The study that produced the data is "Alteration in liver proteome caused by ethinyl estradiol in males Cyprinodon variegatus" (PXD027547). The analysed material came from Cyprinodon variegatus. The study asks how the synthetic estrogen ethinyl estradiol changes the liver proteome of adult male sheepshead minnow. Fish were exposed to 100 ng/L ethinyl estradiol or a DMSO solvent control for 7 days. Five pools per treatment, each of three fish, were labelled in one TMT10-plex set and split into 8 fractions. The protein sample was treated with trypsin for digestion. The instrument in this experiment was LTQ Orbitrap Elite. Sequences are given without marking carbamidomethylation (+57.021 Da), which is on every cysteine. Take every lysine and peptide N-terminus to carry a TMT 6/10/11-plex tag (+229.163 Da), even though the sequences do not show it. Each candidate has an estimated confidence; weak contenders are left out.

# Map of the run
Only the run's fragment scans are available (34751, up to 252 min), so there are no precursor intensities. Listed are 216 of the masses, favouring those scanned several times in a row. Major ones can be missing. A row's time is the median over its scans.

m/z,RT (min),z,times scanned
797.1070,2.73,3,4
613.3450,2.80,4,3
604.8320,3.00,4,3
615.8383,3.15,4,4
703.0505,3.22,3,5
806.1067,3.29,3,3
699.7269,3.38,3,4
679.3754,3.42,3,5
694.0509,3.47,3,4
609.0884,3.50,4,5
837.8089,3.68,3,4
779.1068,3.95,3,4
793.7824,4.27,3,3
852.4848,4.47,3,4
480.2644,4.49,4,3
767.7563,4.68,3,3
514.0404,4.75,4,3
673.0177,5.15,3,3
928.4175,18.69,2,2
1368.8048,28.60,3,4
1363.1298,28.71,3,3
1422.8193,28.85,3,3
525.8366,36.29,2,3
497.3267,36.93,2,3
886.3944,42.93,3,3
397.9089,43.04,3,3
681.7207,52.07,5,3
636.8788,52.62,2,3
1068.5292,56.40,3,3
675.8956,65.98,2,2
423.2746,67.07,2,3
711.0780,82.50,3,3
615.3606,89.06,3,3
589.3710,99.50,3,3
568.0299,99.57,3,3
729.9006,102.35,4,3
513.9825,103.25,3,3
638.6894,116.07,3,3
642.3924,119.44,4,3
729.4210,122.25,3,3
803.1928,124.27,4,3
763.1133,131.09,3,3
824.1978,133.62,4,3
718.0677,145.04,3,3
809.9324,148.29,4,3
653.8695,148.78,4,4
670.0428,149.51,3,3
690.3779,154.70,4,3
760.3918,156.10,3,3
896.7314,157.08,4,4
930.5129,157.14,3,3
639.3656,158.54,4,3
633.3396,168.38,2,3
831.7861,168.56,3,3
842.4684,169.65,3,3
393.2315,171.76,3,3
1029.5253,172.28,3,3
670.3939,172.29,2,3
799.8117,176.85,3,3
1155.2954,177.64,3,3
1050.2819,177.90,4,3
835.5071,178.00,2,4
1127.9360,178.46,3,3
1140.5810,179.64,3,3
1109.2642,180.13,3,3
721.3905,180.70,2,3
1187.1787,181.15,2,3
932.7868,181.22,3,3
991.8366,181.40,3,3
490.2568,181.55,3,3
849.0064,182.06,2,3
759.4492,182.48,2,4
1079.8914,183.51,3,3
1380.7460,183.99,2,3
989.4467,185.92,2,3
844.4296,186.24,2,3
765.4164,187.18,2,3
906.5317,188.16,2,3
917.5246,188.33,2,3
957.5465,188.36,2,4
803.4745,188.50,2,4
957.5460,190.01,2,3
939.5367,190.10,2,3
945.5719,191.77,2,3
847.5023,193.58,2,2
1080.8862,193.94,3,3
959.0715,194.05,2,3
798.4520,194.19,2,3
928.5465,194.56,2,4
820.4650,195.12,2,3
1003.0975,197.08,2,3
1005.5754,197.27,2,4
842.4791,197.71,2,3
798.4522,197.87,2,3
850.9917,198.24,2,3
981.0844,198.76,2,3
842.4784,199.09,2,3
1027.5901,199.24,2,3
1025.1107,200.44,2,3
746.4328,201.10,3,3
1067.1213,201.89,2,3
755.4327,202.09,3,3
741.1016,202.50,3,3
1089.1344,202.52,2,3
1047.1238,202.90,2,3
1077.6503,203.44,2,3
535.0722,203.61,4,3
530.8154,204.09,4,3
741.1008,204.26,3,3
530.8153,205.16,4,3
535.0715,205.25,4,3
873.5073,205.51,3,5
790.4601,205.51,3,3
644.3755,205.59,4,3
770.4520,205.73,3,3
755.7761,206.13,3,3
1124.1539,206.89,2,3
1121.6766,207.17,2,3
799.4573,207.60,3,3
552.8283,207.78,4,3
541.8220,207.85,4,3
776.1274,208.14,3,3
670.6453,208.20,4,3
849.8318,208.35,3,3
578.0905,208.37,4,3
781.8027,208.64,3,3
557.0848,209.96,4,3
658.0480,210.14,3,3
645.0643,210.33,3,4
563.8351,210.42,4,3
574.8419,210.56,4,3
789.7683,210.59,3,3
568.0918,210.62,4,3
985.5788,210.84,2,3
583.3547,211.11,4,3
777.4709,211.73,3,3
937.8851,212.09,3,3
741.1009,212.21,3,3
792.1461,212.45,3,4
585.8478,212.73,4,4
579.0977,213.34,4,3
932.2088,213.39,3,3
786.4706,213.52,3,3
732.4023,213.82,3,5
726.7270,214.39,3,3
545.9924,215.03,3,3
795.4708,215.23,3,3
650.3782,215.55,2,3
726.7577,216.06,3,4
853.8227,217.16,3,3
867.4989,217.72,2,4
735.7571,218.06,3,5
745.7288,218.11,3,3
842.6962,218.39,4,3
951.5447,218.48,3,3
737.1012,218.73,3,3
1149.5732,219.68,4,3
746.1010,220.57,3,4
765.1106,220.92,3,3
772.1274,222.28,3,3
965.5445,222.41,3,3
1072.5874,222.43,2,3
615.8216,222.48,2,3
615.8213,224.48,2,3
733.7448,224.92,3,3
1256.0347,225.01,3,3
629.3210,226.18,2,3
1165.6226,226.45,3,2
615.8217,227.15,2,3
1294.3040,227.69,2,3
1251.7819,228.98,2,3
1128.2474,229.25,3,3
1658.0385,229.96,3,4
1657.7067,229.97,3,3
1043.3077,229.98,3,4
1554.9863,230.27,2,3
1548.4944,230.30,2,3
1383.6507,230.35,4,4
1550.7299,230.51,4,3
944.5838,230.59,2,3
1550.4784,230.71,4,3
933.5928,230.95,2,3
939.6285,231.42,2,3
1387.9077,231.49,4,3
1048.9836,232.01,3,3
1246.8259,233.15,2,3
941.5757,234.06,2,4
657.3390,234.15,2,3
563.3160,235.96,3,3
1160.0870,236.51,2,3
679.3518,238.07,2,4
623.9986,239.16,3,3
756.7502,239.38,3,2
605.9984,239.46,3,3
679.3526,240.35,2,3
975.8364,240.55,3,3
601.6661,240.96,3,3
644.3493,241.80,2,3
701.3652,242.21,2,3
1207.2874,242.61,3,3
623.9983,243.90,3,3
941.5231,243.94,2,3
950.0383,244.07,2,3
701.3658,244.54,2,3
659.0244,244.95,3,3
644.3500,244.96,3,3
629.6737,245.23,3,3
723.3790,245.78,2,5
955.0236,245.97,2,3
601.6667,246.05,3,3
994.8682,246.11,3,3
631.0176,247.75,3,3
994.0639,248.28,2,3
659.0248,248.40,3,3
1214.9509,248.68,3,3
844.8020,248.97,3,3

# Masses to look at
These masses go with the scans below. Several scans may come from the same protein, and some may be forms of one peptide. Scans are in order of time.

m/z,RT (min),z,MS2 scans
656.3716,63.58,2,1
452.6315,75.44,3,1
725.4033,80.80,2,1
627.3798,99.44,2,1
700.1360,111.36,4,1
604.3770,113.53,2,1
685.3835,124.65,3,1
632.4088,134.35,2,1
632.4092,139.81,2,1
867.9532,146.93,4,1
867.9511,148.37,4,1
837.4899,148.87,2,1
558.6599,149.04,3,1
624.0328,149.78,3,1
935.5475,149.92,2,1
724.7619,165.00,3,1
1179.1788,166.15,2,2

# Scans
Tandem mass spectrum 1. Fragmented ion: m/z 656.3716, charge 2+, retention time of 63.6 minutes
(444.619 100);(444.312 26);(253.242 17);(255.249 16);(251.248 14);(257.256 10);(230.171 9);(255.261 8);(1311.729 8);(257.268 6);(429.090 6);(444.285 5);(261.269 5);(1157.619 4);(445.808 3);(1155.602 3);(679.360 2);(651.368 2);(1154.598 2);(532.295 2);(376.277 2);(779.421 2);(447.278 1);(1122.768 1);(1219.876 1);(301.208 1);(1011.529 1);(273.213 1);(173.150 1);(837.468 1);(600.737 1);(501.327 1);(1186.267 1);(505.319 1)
Fragment matches: y1 +K = 376.28 | y2 +E = 505.32 | y5 +GFQ = 837.47 | y7 +SS = 1011.53 | b1 +A = 301.21 | b4 +SSG = 532.30 | b5 +F = 679.36 | a1 = 273.21 | a3 = 447.28 | a5 = 651.37 | precursor = 1311.73 | cleaved tag = 230.17
First choice: ASSGFQEK
Match confidence: 90%
Other candidates: none
Protein: Protein disulfide-isomerase (A0A3Q2CL87)

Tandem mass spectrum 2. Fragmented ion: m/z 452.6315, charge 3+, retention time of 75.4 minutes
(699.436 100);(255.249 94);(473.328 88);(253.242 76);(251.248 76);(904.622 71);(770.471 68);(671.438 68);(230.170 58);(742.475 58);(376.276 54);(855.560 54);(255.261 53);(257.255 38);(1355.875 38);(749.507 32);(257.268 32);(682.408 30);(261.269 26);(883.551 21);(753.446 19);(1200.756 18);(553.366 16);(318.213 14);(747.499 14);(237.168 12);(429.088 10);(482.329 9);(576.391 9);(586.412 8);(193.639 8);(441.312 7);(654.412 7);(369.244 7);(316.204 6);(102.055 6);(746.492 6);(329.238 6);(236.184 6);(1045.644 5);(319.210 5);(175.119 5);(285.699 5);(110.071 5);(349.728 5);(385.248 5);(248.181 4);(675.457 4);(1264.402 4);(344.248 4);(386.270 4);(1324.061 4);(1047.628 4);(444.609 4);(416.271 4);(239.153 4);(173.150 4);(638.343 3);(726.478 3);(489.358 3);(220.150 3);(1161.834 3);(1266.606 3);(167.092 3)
Fragment matches: y1 +K = 376.28 | y2 +P = 473.33 | y2²⁺ = 237.17 | y3 +L = 586.41 | b1 +R = 386.27 | b1²⁺ = 193.64 | b3²⁺ +LA = 285.70 | b4 +E = 699.44 | b5 +A = 770.47 | b6 +L = 883.55 | b2-NH3 = 482.33 | b3-NH3 = 553.37 | b4-NH3 = 682.41 | b5-NH3 = 753.45 | a4 = 671.44 | a5 = 742.48 | a6 = 855.56 | precursor = 1355.88 | imm E = 102.06 | cleaved tag = 230.17
First choice: RLAEALPK
Match confidence: 99%
Other candidates: none
Protein: Transcription factor BTF3 (BTF3, A0A3Q2E2D6)

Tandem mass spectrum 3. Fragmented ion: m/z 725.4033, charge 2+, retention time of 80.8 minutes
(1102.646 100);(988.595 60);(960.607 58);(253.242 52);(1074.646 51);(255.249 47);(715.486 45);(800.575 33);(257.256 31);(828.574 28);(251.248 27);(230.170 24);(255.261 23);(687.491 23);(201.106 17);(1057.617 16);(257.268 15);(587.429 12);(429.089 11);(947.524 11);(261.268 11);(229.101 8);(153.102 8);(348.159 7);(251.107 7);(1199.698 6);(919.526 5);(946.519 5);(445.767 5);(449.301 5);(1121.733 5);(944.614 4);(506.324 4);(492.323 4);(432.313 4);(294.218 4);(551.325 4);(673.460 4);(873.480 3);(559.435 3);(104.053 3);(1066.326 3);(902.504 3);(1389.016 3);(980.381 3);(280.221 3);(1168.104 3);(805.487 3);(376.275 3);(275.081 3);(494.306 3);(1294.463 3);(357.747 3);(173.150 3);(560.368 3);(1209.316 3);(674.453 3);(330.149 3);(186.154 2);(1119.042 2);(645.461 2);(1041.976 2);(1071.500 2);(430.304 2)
Fragment matches: none
First choice: no peptide assigned

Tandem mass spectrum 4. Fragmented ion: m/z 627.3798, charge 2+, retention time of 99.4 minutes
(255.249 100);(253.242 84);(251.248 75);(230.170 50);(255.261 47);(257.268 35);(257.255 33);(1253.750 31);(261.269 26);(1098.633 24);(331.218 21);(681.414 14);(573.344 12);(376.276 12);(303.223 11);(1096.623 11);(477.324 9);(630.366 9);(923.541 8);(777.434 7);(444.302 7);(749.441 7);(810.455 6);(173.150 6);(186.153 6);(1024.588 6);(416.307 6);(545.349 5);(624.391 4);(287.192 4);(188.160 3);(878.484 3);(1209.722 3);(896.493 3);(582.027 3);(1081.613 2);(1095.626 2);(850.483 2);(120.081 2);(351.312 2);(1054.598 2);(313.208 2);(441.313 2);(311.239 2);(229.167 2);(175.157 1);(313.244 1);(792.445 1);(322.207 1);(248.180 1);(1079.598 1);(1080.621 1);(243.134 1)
Fragment matches: y1 +K = 376.28 | y2 +T = 477.32 | y3 +F = 624.39 | y4 +G = 681.41 | y5 +E = 810.46 | y6 +L = 923.54 | b1 +T = 331.22 | b2 +L = 444.30 | b3 +E = 573.34 | b4 +G = 630.37 | b5 +F = 777.43 | b6 +T = 878.48 | y5-H2O = 792.45 | a1 = 303.22 | a2 = 416.31 | a3 = 545.35 | a5 = 749.44 | a6 = 850.48 | precursor = 1253.75 | imm F = 120.08 | cleaved tag = 230.17
First choice: TLEGFTK
Match confidence: 99%
Other candidates: none
Protein: Protein disulfide-isomerase (A0A3Q2CL87)

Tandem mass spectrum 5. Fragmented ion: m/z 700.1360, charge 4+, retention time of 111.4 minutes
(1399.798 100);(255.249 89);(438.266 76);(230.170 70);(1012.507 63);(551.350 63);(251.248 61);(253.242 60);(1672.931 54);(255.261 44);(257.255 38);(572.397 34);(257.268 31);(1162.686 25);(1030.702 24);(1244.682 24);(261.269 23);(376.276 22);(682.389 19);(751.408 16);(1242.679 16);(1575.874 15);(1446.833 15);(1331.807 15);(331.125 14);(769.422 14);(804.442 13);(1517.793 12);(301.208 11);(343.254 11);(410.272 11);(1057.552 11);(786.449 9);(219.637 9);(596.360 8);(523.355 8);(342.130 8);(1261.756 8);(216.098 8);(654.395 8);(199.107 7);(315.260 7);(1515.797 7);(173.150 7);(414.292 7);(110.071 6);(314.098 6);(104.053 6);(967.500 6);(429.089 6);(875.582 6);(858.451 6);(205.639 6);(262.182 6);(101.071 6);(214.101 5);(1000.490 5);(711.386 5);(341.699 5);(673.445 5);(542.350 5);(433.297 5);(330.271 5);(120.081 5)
Fragment matches: y1 +K = 376.28 | y3 +PV = 572.40 | y4 +T = 673.45 | y5 +K = 1030.70 | y7 +WD = 1331.81 | y8 +D = 1446.83 | y9 +E = 1575.87 | y10 +P = 1672.93 | b1 +A = 301.21 | b2 +H = 438.27 | b2²⁺ = 219.64 | b3 +L = 551.35 | b4 +M = 682.39 | b4²⁺ = 341.70 | b5 +S = 769.42 | b7 +QD = 1012.51 | b5-H2O = 751.41 | a2 = 410.27 | a3 = 523.36 | a4 = 654.40 | internal SQD = 331.13 | internal PED = 342.13 | internal PEDWDK = 1000.49 | imm Q = 101.07 | imm M = 104.05 | imm H = 110.07 | cleaved tag = 230.17
First choice: AHLMSQDIPEDWDKTPVK
Match confidence: 99%
Other candidates: none
Protein: Protein disulfide-isomerase (A0A3Q2CL87)

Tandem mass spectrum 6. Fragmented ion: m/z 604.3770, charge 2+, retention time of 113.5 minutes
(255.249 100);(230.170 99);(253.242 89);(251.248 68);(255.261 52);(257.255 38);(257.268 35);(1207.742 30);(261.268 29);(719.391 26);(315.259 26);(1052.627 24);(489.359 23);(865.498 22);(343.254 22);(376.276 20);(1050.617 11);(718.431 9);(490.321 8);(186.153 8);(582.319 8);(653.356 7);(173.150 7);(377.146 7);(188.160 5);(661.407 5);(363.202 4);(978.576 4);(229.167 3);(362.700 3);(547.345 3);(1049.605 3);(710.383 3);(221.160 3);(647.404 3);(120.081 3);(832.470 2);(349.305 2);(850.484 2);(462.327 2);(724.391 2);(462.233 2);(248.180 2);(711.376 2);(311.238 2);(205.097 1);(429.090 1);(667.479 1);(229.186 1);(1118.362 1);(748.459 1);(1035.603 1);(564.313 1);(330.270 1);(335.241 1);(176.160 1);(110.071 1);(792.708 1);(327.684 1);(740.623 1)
Fragment matches: y1 +K = 376.28 | y2 +I = 489.36 | y4 +GD = 661.41 | y5 +G = 718.43 | y6 +F = 865.50 | b1 +I = 343.25 | b2 +F = 490.32 | b3 +G = 547.35 | b5 +GD = 719.39 | b6 +I = 832.47 | a1 = 315.26 | a2 = 462.33 | precursor = 1207.74 | internal FGGD = 377.15 | imm F = 120.08 | cleaved tag = 230.17
First choice: IFGGDIK
Match confidence: 95%
Other candidates: none
Protein: Protein disulfide-isomerase (A0A3Q2CL87)

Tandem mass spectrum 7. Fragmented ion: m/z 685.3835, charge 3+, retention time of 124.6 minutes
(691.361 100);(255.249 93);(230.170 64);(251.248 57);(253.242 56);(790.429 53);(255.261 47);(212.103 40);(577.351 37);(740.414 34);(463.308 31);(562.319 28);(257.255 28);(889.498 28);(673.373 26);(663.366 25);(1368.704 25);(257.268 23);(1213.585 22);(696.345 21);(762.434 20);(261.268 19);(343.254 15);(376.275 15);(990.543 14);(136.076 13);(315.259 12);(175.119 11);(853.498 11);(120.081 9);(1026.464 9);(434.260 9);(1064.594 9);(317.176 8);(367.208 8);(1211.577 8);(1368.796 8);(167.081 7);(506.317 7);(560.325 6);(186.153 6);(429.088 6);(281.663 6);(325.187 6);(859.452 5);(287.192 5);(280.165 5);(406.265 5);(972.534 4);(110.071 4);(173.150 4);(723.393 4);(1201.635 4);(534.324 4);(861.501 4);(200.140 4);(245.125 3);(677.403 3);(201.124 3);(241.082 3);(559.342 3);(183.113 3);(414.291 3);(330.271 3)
Fragment matches: y1 +K = 376.28 | y2 +S = 463.31 | y3 +N = 577.35 | y4 +Y = 740.41 | y5 +I = 853.50 | y7 +PN = 1064.59 | b1 +G = 287.19 | b2 +F = 434.26 | b3 +Q = 562.32 | b4 +E = 691.36 | b5 +V = 790.43 | b6 +V = 889.50 | b7 +T = 990.54 | b9 +PN = 1201.64 | y3-H2O = 559.34 | y3-NH3 = 560.33 | y4-NH3 = 723.39 | b7-H2O = 972.53 | a2 = 406.27 | a3 = 534.32 | a4 = 663.37 | a5 = 762.43 | a6 = 861.50 | internal PNI = 325.19 | imm F = 120.08 | imm Y = 136.08 | cleaved tag = 230.17
First choice: GFQEVVTPNIYNSK
Match confidence: 99%
Other candidates: none
Protein: threonine--tRNA ligase (A0A3Q2CWQ3)
Further peaks fit a co-eluting peptide: LASGDWFTSR (2+), giving y1 = 175.12 | b2 = 414.29 | b5 = 673.37 | y5 = 696.35 | b6 = 859.45 | y9 = 1026.46

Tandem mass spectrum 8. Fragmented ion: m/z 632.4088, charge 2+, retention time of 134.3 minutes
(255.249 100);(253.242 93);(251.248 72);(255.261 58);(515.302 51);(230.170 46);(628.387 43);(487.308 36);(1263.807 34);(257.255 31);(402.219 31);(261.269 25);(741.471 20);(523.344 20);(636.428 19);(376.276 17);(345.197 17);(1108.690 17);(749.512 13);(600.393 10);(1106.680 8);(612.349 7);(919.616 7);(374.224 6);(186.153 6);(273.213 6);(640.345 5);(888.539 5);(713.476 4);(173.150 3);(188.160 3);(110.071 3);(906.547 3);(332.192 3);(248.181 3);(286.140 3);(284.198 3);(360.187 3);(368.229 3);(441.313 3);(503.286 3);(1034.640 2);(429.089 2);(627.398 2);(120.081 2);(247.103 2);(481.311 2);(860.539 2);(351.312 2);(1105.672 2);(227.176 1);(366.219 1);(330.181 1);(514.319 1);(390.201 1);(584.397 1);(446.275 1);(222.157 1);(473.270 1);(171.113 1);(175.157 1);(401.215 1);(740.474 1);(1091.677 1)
Fragment matches: y1 +K = 376.28 | y2 +F = 523.34 | y3 +L = 636.43 | y4 +I = 749.51 | y6 +GI = 919.62 | b1 +D = 345.20 | b2 +G = 402.22 | b3 +I = 515.30 | b4 +I = 628.39 | b5 +L = 741.47 | b6 +F = 888.54 | a2 = 374.22 | a3 = 487.31 | a4 = 600.39 | a5 = 713.48 | a6 = 860.54 | precursor = 1263.81 | internal GII = 284.20 | imm F = 120.08 | cleaved tag = 230.17
First choice: DGIILFK
Match confidence: 99%
Other candidates: none
Protein: Protein disulfide-isomerase (A0A3Q2CL87)

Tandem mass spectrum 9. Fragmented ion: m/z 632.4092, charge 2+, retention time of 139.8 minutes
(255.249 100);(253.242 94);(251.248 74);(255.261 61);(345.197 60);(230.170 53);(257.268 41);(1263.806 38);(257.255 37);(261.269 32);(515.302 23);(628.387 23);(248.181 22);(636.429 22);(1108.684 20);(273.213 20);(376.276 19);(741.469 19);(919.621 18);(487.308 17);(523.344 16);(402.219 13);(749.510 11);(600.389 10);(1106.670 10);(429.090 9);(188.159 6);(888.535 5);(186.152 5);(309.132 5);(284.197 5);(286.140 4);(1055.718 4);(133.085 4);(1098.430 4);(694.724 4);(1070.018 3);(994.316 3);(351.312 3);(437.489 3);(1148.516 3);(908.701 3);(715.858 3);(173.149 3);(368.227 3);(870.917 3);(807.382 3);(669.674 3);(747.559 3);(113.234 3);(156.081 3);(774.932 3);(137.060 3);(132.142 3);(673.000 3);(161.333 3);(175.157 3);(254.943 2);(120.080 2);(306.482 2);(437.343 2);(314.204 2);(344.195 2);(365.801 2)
The same precursor as scan 8, but 5 min later. The peaks in common include that scan's b4, b5, b6, y1, y2, y3, y4 and y6.
Fragment matches: y1 +K = 376.28 | y2 +F = 523.34 | y3 +L = 636.43 | y4 +I = 749.51 | y6 +GI = 919.62 | b1 +D = 345.20 | b2 +G = 402.22 | b3 +I = 515.30 | b4 +I = 628.39 | b5 +L = 741.47 | b6 +F = 888.54 | a3 = 487.31 | a4 = 600.39 | precursor = 1263.81 | internal GII = 284.20 | imm F = 120.08 | cleaved tag = 230.17
First choice: DGIILFK
Match confidence: 99%
Other candidates: none
Protein: Protein disulfide-isomerase (A0A3Q2CL87)

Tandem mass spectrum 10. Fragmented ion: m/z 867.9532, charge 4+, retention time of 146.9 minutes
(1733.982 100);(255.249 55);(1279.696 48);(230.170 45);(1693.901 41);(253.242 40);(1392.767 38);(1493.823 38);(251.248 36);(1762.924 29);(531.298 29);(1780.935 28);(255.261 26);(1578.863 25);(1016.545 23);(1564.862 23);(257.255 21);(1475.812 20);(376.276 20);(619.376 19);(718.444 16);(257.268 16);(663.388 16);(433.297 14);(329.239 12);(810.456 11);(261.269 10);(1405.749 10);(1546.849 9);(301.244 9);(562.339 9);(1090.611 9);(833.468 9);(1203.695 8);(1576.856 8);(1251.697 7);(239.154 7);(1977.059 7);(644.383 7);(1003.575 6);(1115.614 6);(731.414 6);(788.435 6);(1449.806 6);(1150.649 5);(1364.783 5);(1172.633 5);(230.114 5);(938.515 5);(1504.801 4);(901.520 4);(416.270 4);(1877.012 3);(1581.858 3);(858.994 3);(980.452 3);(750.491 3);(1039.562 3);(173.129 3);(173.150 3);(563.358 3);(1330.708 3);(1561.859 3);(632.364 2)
Fragment matches: y1 +K = 376.28 | y2 +G = 433.30 | y3 +E = 562.34 | y4 +T = 663.39 | y5 +F = 810.46 | y6 +Q = 938.52 | y7 +T = 1039.56 | b2 +YK = 750.49 | b6 = 1150.65 | b7 +E = 1279.70 | b8 +I = 1392.77 | b9 +T = 1493.82 | b10 +A = 1564.86 | b11 +E = 1693.90 | b12 +S = 1780.94 | y2-NH3 = 416.27 | b9-H2O = 1475.81 | b10-H2O = 1546.85 | b12-H2O = 1762.92 | b14-H2O = 1977.06 | a7 = 1251.70 | a8 = 1364.78 | cleaved tag = 230.17
First choice: YKPESSEITAESITQFCTQFTEGK
Match confidence: 99%
Other candidates: none
Protein: Protein disulfide-isomerase (A0A3Q2CL87)

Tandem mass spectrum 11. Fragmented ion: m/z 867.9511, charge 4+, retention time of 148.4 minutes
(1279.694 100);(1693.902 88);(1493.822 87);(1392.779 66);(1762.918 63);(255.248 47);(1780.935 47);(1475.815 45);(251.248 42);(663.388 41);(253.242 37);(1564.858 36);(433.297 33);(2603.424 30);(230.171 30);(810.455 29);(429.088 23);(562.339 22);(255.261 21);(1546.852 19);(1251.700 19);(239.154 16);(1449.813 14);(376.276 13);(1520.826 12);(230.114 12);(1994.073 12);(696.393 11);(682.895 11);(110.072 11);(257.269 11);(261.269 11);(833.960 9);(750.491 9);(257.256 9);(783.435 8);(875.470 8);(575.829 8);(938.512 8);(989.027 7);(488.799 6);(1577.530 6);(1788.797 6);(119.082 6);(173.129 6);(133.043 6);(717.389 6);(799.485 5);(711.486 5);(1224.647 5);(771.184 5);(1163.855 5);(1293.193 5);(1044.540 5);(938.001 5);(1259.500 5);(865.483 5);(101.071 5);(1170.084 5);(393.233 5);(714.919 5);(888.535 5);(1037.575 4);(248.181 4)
Same precursor as scan 10. The peaks in common include scan 10's b11, b12, y1, y2, y3, y4, y5 and y6.
Fragment matches: y1 +K = 376.28 | y2 +G = 433.30 | y3 +E = 562.34 | y4 +T = 663.39 | y5 +F = 810.46 | y6 +Q = 938.51 | b1 +Y = 393.23 | b2 +K = 750.49 | b4²⁺ +PE = 488.80 | b6²⁺ +SS = 575.83 | b7 +E = 1279.69 | b8 +I = 1392.78 | b9 +T = 1493.82 | b10 +A = 1564.86 | b11 +E = 1693.90 | b12 +S = 1780.94 | b9-H2O = 1475.82 | b10-H2O = 1546.85 | b12-H2O = 1762.92 | b14-H2O²⁺ = 989.03 | a7 = 1251.70 | internal TQ = 230.11 | imm Q = 101.07 | imm C(cam) = 133.04 | cleaved tag = 230.17
First choice: YKPESSEITAESITQFCTQFTEGK
Match confidence: 99%
Other candidates: none
Protein: Protein disulfide-isomerase (A0A3Q2CL87)

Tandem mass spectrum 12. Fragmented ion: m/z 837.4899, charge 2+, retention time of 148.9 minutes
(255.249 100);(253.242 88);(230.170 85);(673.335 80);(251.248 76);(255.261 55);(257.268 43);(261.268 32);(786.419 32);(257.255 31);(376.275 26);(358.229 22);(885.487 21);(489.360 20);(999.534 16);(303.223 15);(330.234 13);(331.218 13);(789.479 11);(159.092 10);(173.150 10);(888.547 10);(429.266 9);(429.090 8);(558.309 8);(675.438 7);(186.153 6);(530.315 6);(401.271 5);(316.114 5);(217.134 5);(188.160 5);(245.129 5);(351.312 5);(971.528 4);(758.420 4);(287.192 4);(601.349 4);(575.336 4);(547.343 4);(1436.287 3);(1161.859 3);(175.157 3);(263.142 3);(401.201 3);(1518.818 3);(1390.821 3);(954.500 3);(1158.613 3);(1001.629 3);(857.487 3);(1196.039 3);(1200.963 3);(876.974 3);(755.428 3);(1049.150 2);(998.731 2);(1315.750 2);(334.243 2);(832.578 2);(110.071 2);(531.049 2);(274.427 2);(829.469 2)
Fragment matches: y1 +K = 376.28 | y2 +L = 489.36 | y3 +W = 675.44 | y4 +N = 789.48 | y5 +V = 888.55 | y6 +I = 1001.63 | b1 +Q = 358.23 | b2 +A = 429.27 | b3 +E = 558.31 | b4 +D = 673.34 | b5 +I = 786.42 | b6 +V = 885.49 | b7 +N = 999.53 | a1 = 330.23 | a2 = 401.27 | a3 = 530.32 | a5 = 758.42 | a6 = 857.49 | internal AED = 316.11 | imm W = 159.09 | cleaved tag = 230.17
First choice: QAEDIVNWLK
Match confidence: 99%
Other candidates: none
Protein: Protein disulfide-isomerase (A0A3Q2CL87)

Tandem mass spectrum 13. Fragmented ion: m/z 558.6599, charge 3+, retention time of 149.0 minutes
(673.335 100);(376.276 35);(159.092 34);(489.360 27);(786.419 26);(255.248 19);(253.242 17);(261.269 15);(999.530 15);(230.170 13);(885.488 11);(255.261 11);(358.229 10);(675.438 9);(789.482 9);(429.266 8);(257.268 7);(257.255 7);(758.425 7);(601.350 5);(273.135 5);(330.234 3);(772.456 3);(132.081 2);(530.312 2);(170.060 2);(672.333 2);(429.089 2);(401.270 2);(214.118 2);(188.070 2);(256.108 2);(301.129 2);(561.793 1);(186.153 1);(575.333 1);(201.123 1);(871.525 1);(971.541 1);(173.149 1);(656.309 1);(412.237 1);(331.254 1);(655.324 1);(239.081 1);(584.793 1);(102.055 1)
Same neutral mass as scan 12, in a different charge state and at about the same time. Shared peaks include that scan's b4, b5, b6, b7, y1, y2, y3 and y4.
Fragment matches: y1 +K = 376.28 | y2 +L = 489.36 | y3 +W = 675.44 | y4 +N = 789.48 | b1 +Q = 358.23 | b2 +A = 429.27 | b4 +ED = 673.34 | b5 +I = 786.42 | b6 +V = 885.49 | b7 +N = 999.53 | y4-NH3 = 772.46 | y5-NH3 = 871.53 | b2-NH3 = 412.24 | b4-H2O = 655.32 | b4-NH3 = 656.31 | a1 = 330.23 | a2 = 401.27 | a3 = 530.31 | a5 = 758.43 | a7 = 971.54 | internal VN = 214.12 | internal NW-CO = 273.14 | internal NW = 301.13 | imm E = 102.06 | imm W = 159.09 | cleaved tag = 230.17
First choice: QAEDIVNWLK
Match confidence: 99%
Other candidates: none
Protein: Protein disulfide-isomerase (A0A3Q2CL87)

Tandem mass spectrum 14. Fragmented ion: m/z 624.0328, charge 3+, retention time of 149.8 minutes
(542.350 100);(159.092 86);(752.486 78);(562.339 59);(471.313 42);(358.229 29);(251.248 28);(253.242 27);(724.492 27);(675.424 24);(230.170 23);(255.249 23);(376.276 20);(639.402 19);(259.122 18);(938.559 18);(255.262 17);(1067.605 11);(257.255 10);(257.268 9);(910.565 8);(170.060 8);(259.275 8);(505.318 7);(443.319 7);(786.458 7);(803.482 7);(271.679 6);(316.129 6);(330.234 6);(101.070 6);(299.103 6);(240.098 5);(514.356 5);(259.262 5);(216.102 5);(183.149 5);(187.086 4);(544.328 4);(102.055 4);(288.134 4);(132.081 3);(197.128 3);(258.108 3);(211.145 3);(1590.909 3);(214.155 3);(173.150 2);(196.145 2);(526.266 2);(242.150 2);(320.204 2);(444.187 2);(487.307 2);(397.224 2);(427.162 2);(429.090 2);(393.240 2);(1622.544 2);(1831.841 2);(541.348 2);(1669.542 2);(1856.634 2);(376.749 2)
Fragment matches: y1 +K = 376.28 | y2 +E = 505.32 | y3 +G = 562.34 | y4 +L = 675.42 | y5 +Q = 803.48 | b1 +Q = 358.23 | b2 +L = 471.31 | b3 +A = 542.35 | b4 +P = 639.40 | b5 +I = 752.49 | b6 +W = 938.56 | b7 +E = 1067.61 | y2-H2O = 487.31 | y3-H2O = 544.33 | y5-NH3 = 786.46 | y5-H2O²⁺ = 393.24 | a1 = 330.23 | a2 = 443.32 | a3 = 514.36 | a5 = 724.49 | a6 = 910.57 | internal PI-CO = 183.15 | internal PI = 211.15 | internal QL-CO = 214.16 | internal EQ-H2O = 240.10 | internal QL = 242.15 | internal EQ = 258.11 | internal WE-CO = 288.13 | internal WE = 316.13 | internal PIW = 397.22 | internal WEQ = 444.19 | internal PIWE = 526.27 | imm Q = 101.07 | imm E = 102.06 | imm W = 159.09 | cleaved tag = 230.17
First choice: QLAPIWEQLGEK
Match confidence: 99%
Other candidates: none
Protein: Protein disulfide-isomerase (A0A3Q2CL87)

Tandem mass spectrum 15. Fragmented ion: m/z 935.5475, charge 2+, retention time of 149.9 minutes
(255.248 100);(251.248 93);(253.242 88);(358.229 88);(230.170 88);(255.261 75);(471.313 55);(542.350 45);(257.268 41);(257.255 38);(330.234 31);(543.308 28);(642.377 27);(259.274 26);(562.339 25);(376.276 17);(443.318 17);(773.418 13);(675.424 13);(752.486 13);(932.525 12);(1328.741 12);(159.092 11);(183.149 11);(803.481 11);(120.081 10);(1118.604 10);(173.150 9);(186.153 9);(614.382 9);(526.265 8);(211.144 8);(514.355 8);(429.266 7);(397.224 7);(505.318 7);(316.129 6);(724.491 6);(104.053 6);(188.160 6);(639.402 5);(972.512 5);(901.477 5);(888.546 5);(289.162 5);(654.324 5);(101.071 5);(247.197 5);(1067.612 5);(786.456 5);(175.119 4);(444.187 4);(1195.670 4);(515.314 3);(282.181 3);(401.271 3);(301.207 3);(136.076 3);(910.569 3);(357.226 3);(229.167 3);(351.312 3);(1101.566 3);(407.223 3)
The same neutral mass as scan 14, in a different charge state and at about the same time. The peaks in common include scan 14's b4, b5, b7, y1, y2, y3, y4 and y5.
Fragment matches: y1 +K = 376.28 | y2 +E = 505.32 | y3 +G = 562.34 | y4 +L = 675.42 | y5 +Q = 803.48 | y6 +E = 932.53 | y7 +W = 1118.60 | y9 +PI = 1328.74 | b1 +Q = 358.23 | b2 +L = 471.31 | b3 +A = 542.35 | b4 +P = 639.40 | b5 +I = 752.49 | b7 +WE = 1067.61 | b8 +Q = 1195.67 | y5-NH3 = 786.46 | a1 = 330.23 | a2 = 443.32 | a3 = 514.36 | a5 = 724.49 | internal LAP = 282.18 | internal PIW = 397.22 | internal WEQ = 444.19 | internal PIWE = 526.27 | internal PIWEQ = 654.32 | imm Q = 101.07 | imm W = 159.09 | cleaved tag = 230.17
First choice: QLAPIWEQLGEK
Match confidence: 99%
Other candidates: none
Protein: Protein disulfide-isomerase (A0A3Q2CL87)

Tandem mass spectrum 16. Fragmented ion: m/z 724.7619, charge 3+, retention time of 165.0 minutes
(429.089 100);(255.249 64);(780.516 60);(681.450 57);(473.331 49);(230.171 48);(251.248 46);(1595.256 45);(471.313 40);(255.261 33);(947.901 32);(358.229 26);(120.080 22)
Fragment matches: y2 +PK = 473.33 | b1 +Q = 358.23 | b2 +L = 471.31 | b4 +PL = 681.45 | b5 +V = 780.52 | imm F = 120.08 | cleaved tag = 230.17
First choice: QLPLVIEFTEQTAPK
Match confidence: 90%
Other candidates: none
Protein: Protein disulfide-isomerase (A0A3Q2CL87)

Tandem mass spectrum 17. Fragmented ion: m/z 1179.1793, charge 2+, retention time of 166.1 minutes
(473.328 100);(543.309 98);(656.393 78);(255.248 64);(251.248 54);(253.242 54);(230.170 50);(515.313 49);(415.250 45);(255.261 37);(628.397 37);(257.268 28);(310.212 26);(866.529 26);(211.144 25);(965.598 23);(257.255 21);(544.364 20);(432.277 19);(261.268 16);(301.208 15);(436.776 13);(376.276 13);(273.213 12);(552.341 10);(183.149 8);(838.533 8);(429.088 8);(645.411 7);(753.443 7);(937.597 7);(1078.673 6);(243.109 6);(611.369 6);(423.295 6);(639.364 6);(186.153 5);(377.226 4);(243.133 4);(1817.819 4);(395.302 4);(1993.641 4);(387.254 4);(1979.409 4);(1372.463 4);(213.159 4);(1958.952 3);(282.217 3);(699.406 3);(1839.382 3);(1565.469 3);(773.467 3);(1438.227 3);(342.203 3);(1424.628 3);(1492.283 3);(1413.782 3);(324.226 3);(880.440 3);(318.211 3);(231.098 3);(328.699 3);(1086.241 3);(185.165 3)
Against scan 16, the neutral mass is about 185.08 Da heavier. The peaks in common include that scan's y2. Shifted by that mass: scan 16's b1 to 543.31 (b3 here), b2 to 656.39 (b4 here), b4 to 866.53 (b6 here), b5 to 965.60 (b7 here).
Fragment matches: y1 +K = 376.28 | y2 +P = 473.33 | y3 +A = 544.36 | y4 +T = 645.41 | y5 +Q = 773.47 | b1 +A = 301.21 | b2 +N = 415.25 | b3 +Q = 543.31 | b4 +L = 656.39 | b5 +P = 753.44 | b6 +L = 866.53 | b7 +V = 965.60 | b8 +I = 1078.67 | b4-NH3 = 639.36 | a1 = 273.21 | a2 = 387.25 | a3 = 515.31 | a4 = 628.40 | a6 = 838.53 | a7 = 937.60 | internal LP-CO = 183.15 | internal LV-CO = 185.17 | internal LP = 211.14 | internal LV = 213.16 | internal TE = 231.10 | internal NQ = 243.11 | internal IE = 243.13 | internal PLV = 310.21 | internal LPL = 324.23 | internal VIE = 342.20 | internal LPLV = 423.30 | internal PLVIE = 552.34 | internal PLVIEF = 699.41 | cleaved tag = 230.17
First choice: ANQLPLVIEFTEQTAPK
Match confidence: 99%
Other candidates: none
Protein: Protein disulfide-isomerase (A0A3Q2CL87)

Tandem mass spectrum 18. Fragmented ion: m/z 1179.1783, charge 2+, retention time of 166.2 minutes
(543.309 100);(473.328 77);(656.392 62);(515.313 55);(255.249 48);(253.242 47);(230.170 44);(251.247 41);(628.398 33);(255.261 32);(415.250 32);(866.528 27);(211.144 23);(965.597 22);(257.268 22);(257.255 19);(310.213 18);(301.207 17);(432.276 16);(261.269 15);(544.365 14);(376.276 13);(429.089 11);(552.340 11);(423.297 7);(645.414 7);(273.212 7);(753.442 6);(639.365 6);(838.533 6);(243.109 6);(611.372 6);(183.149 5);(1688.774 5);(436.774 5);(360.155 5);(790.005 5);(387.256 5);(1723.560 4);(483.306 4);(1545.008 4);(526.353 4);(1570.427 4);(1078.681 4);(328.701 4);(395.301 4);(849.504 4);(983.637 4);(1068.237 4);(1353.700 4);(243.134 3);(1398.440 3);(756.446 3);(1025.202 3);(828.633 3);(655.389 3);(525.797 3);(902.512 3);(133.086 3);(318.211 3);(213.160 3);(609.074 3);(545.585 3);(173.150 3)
The same precursor as scan 17 and at about the same time. Recurring here: scan 17's b5, b6, b7, b8, y1, y2, y3 and y4.
Fragment matches: y1 +K = 376.28 | y2 +P = 473.33 | y3 +A = 544.37 | y4 +T = 645.41 | y6 +EQ = 902.51 | b1 +A = 301.21 | b2 +N = 415.25 | b3 +Q = 543.31 | b4 +L = 656.39 | b5 +P = 753.44 | b6 +L = 866.53 | b7 +V = 965.60 | b8 +I = 1078.68 | y3-H2O = 526.35 | y5-NH3 = 756.45 | b4-NH3 = 639.37 | b6-NH3 = 849.50 | a1 = 273.21 | a2 = 387.26 | a3 = 515.31 | a4 = 628.40 | a6 = 838.53 | internal LP-CO = 183.15 | internal LP = 211.14 | internal LV = 213.16 | internal NQ = 243.11 | internal IE = 243.13 | internal PLV = 310.21 | internal LPLV = 423.30 | internal PLVIE = 552.34 | cleaved tag = 230.17
First choice: ANQLPLVIEFTEQTAPK
Match confidence: 99%
Other candidates: none
Protein: Protein disulfide-isomerase (A0A3Q2CL87)

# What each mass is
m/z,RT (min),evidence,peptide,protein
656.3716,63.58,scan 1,ASSGFQEK,Protein disulfide-isomerase (A0A3Q2CL87)
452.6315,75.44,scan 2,RLAEALPK,BTF3
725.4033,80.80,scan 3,unassigned,-
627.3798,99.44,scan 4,TLEGFTK,Protein disulfide-isomerase (A0A3Q2CL87)
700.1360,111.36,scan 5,AHLMSQDIPEDWDKTPVK,Protein disulfide-isomerase (A0A3Q2CL87)
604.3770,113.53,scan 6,IFGGDIK,Protein disulfide-isomerase (A0A3Q2CL87)
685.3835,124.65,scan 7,GFQEVVTPNIYNSK,threonine--tRNA ligase (A0A3Q2CWQ3)
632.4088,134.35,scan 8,DGIILFK,Protein disulfide-isomerase (A0A3Q2CL87)
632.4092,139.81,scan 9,DGIILFK,Protein disulfide-isomerase (A0A3Q2CL87)
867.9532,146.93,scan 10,YKPESSEITAESITQFCTQFTEGK,Protein disulfide-isomerase (A0A3Q2CL87)
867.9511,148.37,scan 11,YKPESSEITAESITQFCTQFTEGK,Protein disulfide-isomerase (A0A3Q2CL87)
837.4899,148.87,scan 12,QAEDIVNWLK,Protein disulfide-isomerase (A0A3Q2CL87)
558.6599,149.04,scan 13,QAEDIVNWLK,Protein disulfide-isomerase (A0A3Q2CL87)
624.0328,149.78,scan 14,QLAPIWEQLGEK,Protein disulfide-isomerase (A0A3Q2CL87)
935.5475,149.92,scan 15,QLAPIWEQLGEK,Protein disulfide-isomerase (A0A3Q2CL87)
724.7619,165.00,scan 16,QLPLVIEFTEQTAPK,Protein disulfide-isomerase (A0A3Q2CL87)
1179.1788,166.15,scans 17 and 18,ANQLPLVIEFTEQTAPK,Protein disulfide-isomerase (A0A3Q2CL87)

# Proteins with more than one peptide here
- Scans 1, 4, 5, 6, 8, 9, 10, 11, 12, 13, 14, 15, 16, 17 and 18: 10 peptides of Protein disulfide-isomerase (A0A3Q2CL87). These scans cover residues 120-129, 200-206, 230-253, 263-270, 326-349, 352-369, 401-412 and 461-467 of its 512 residues.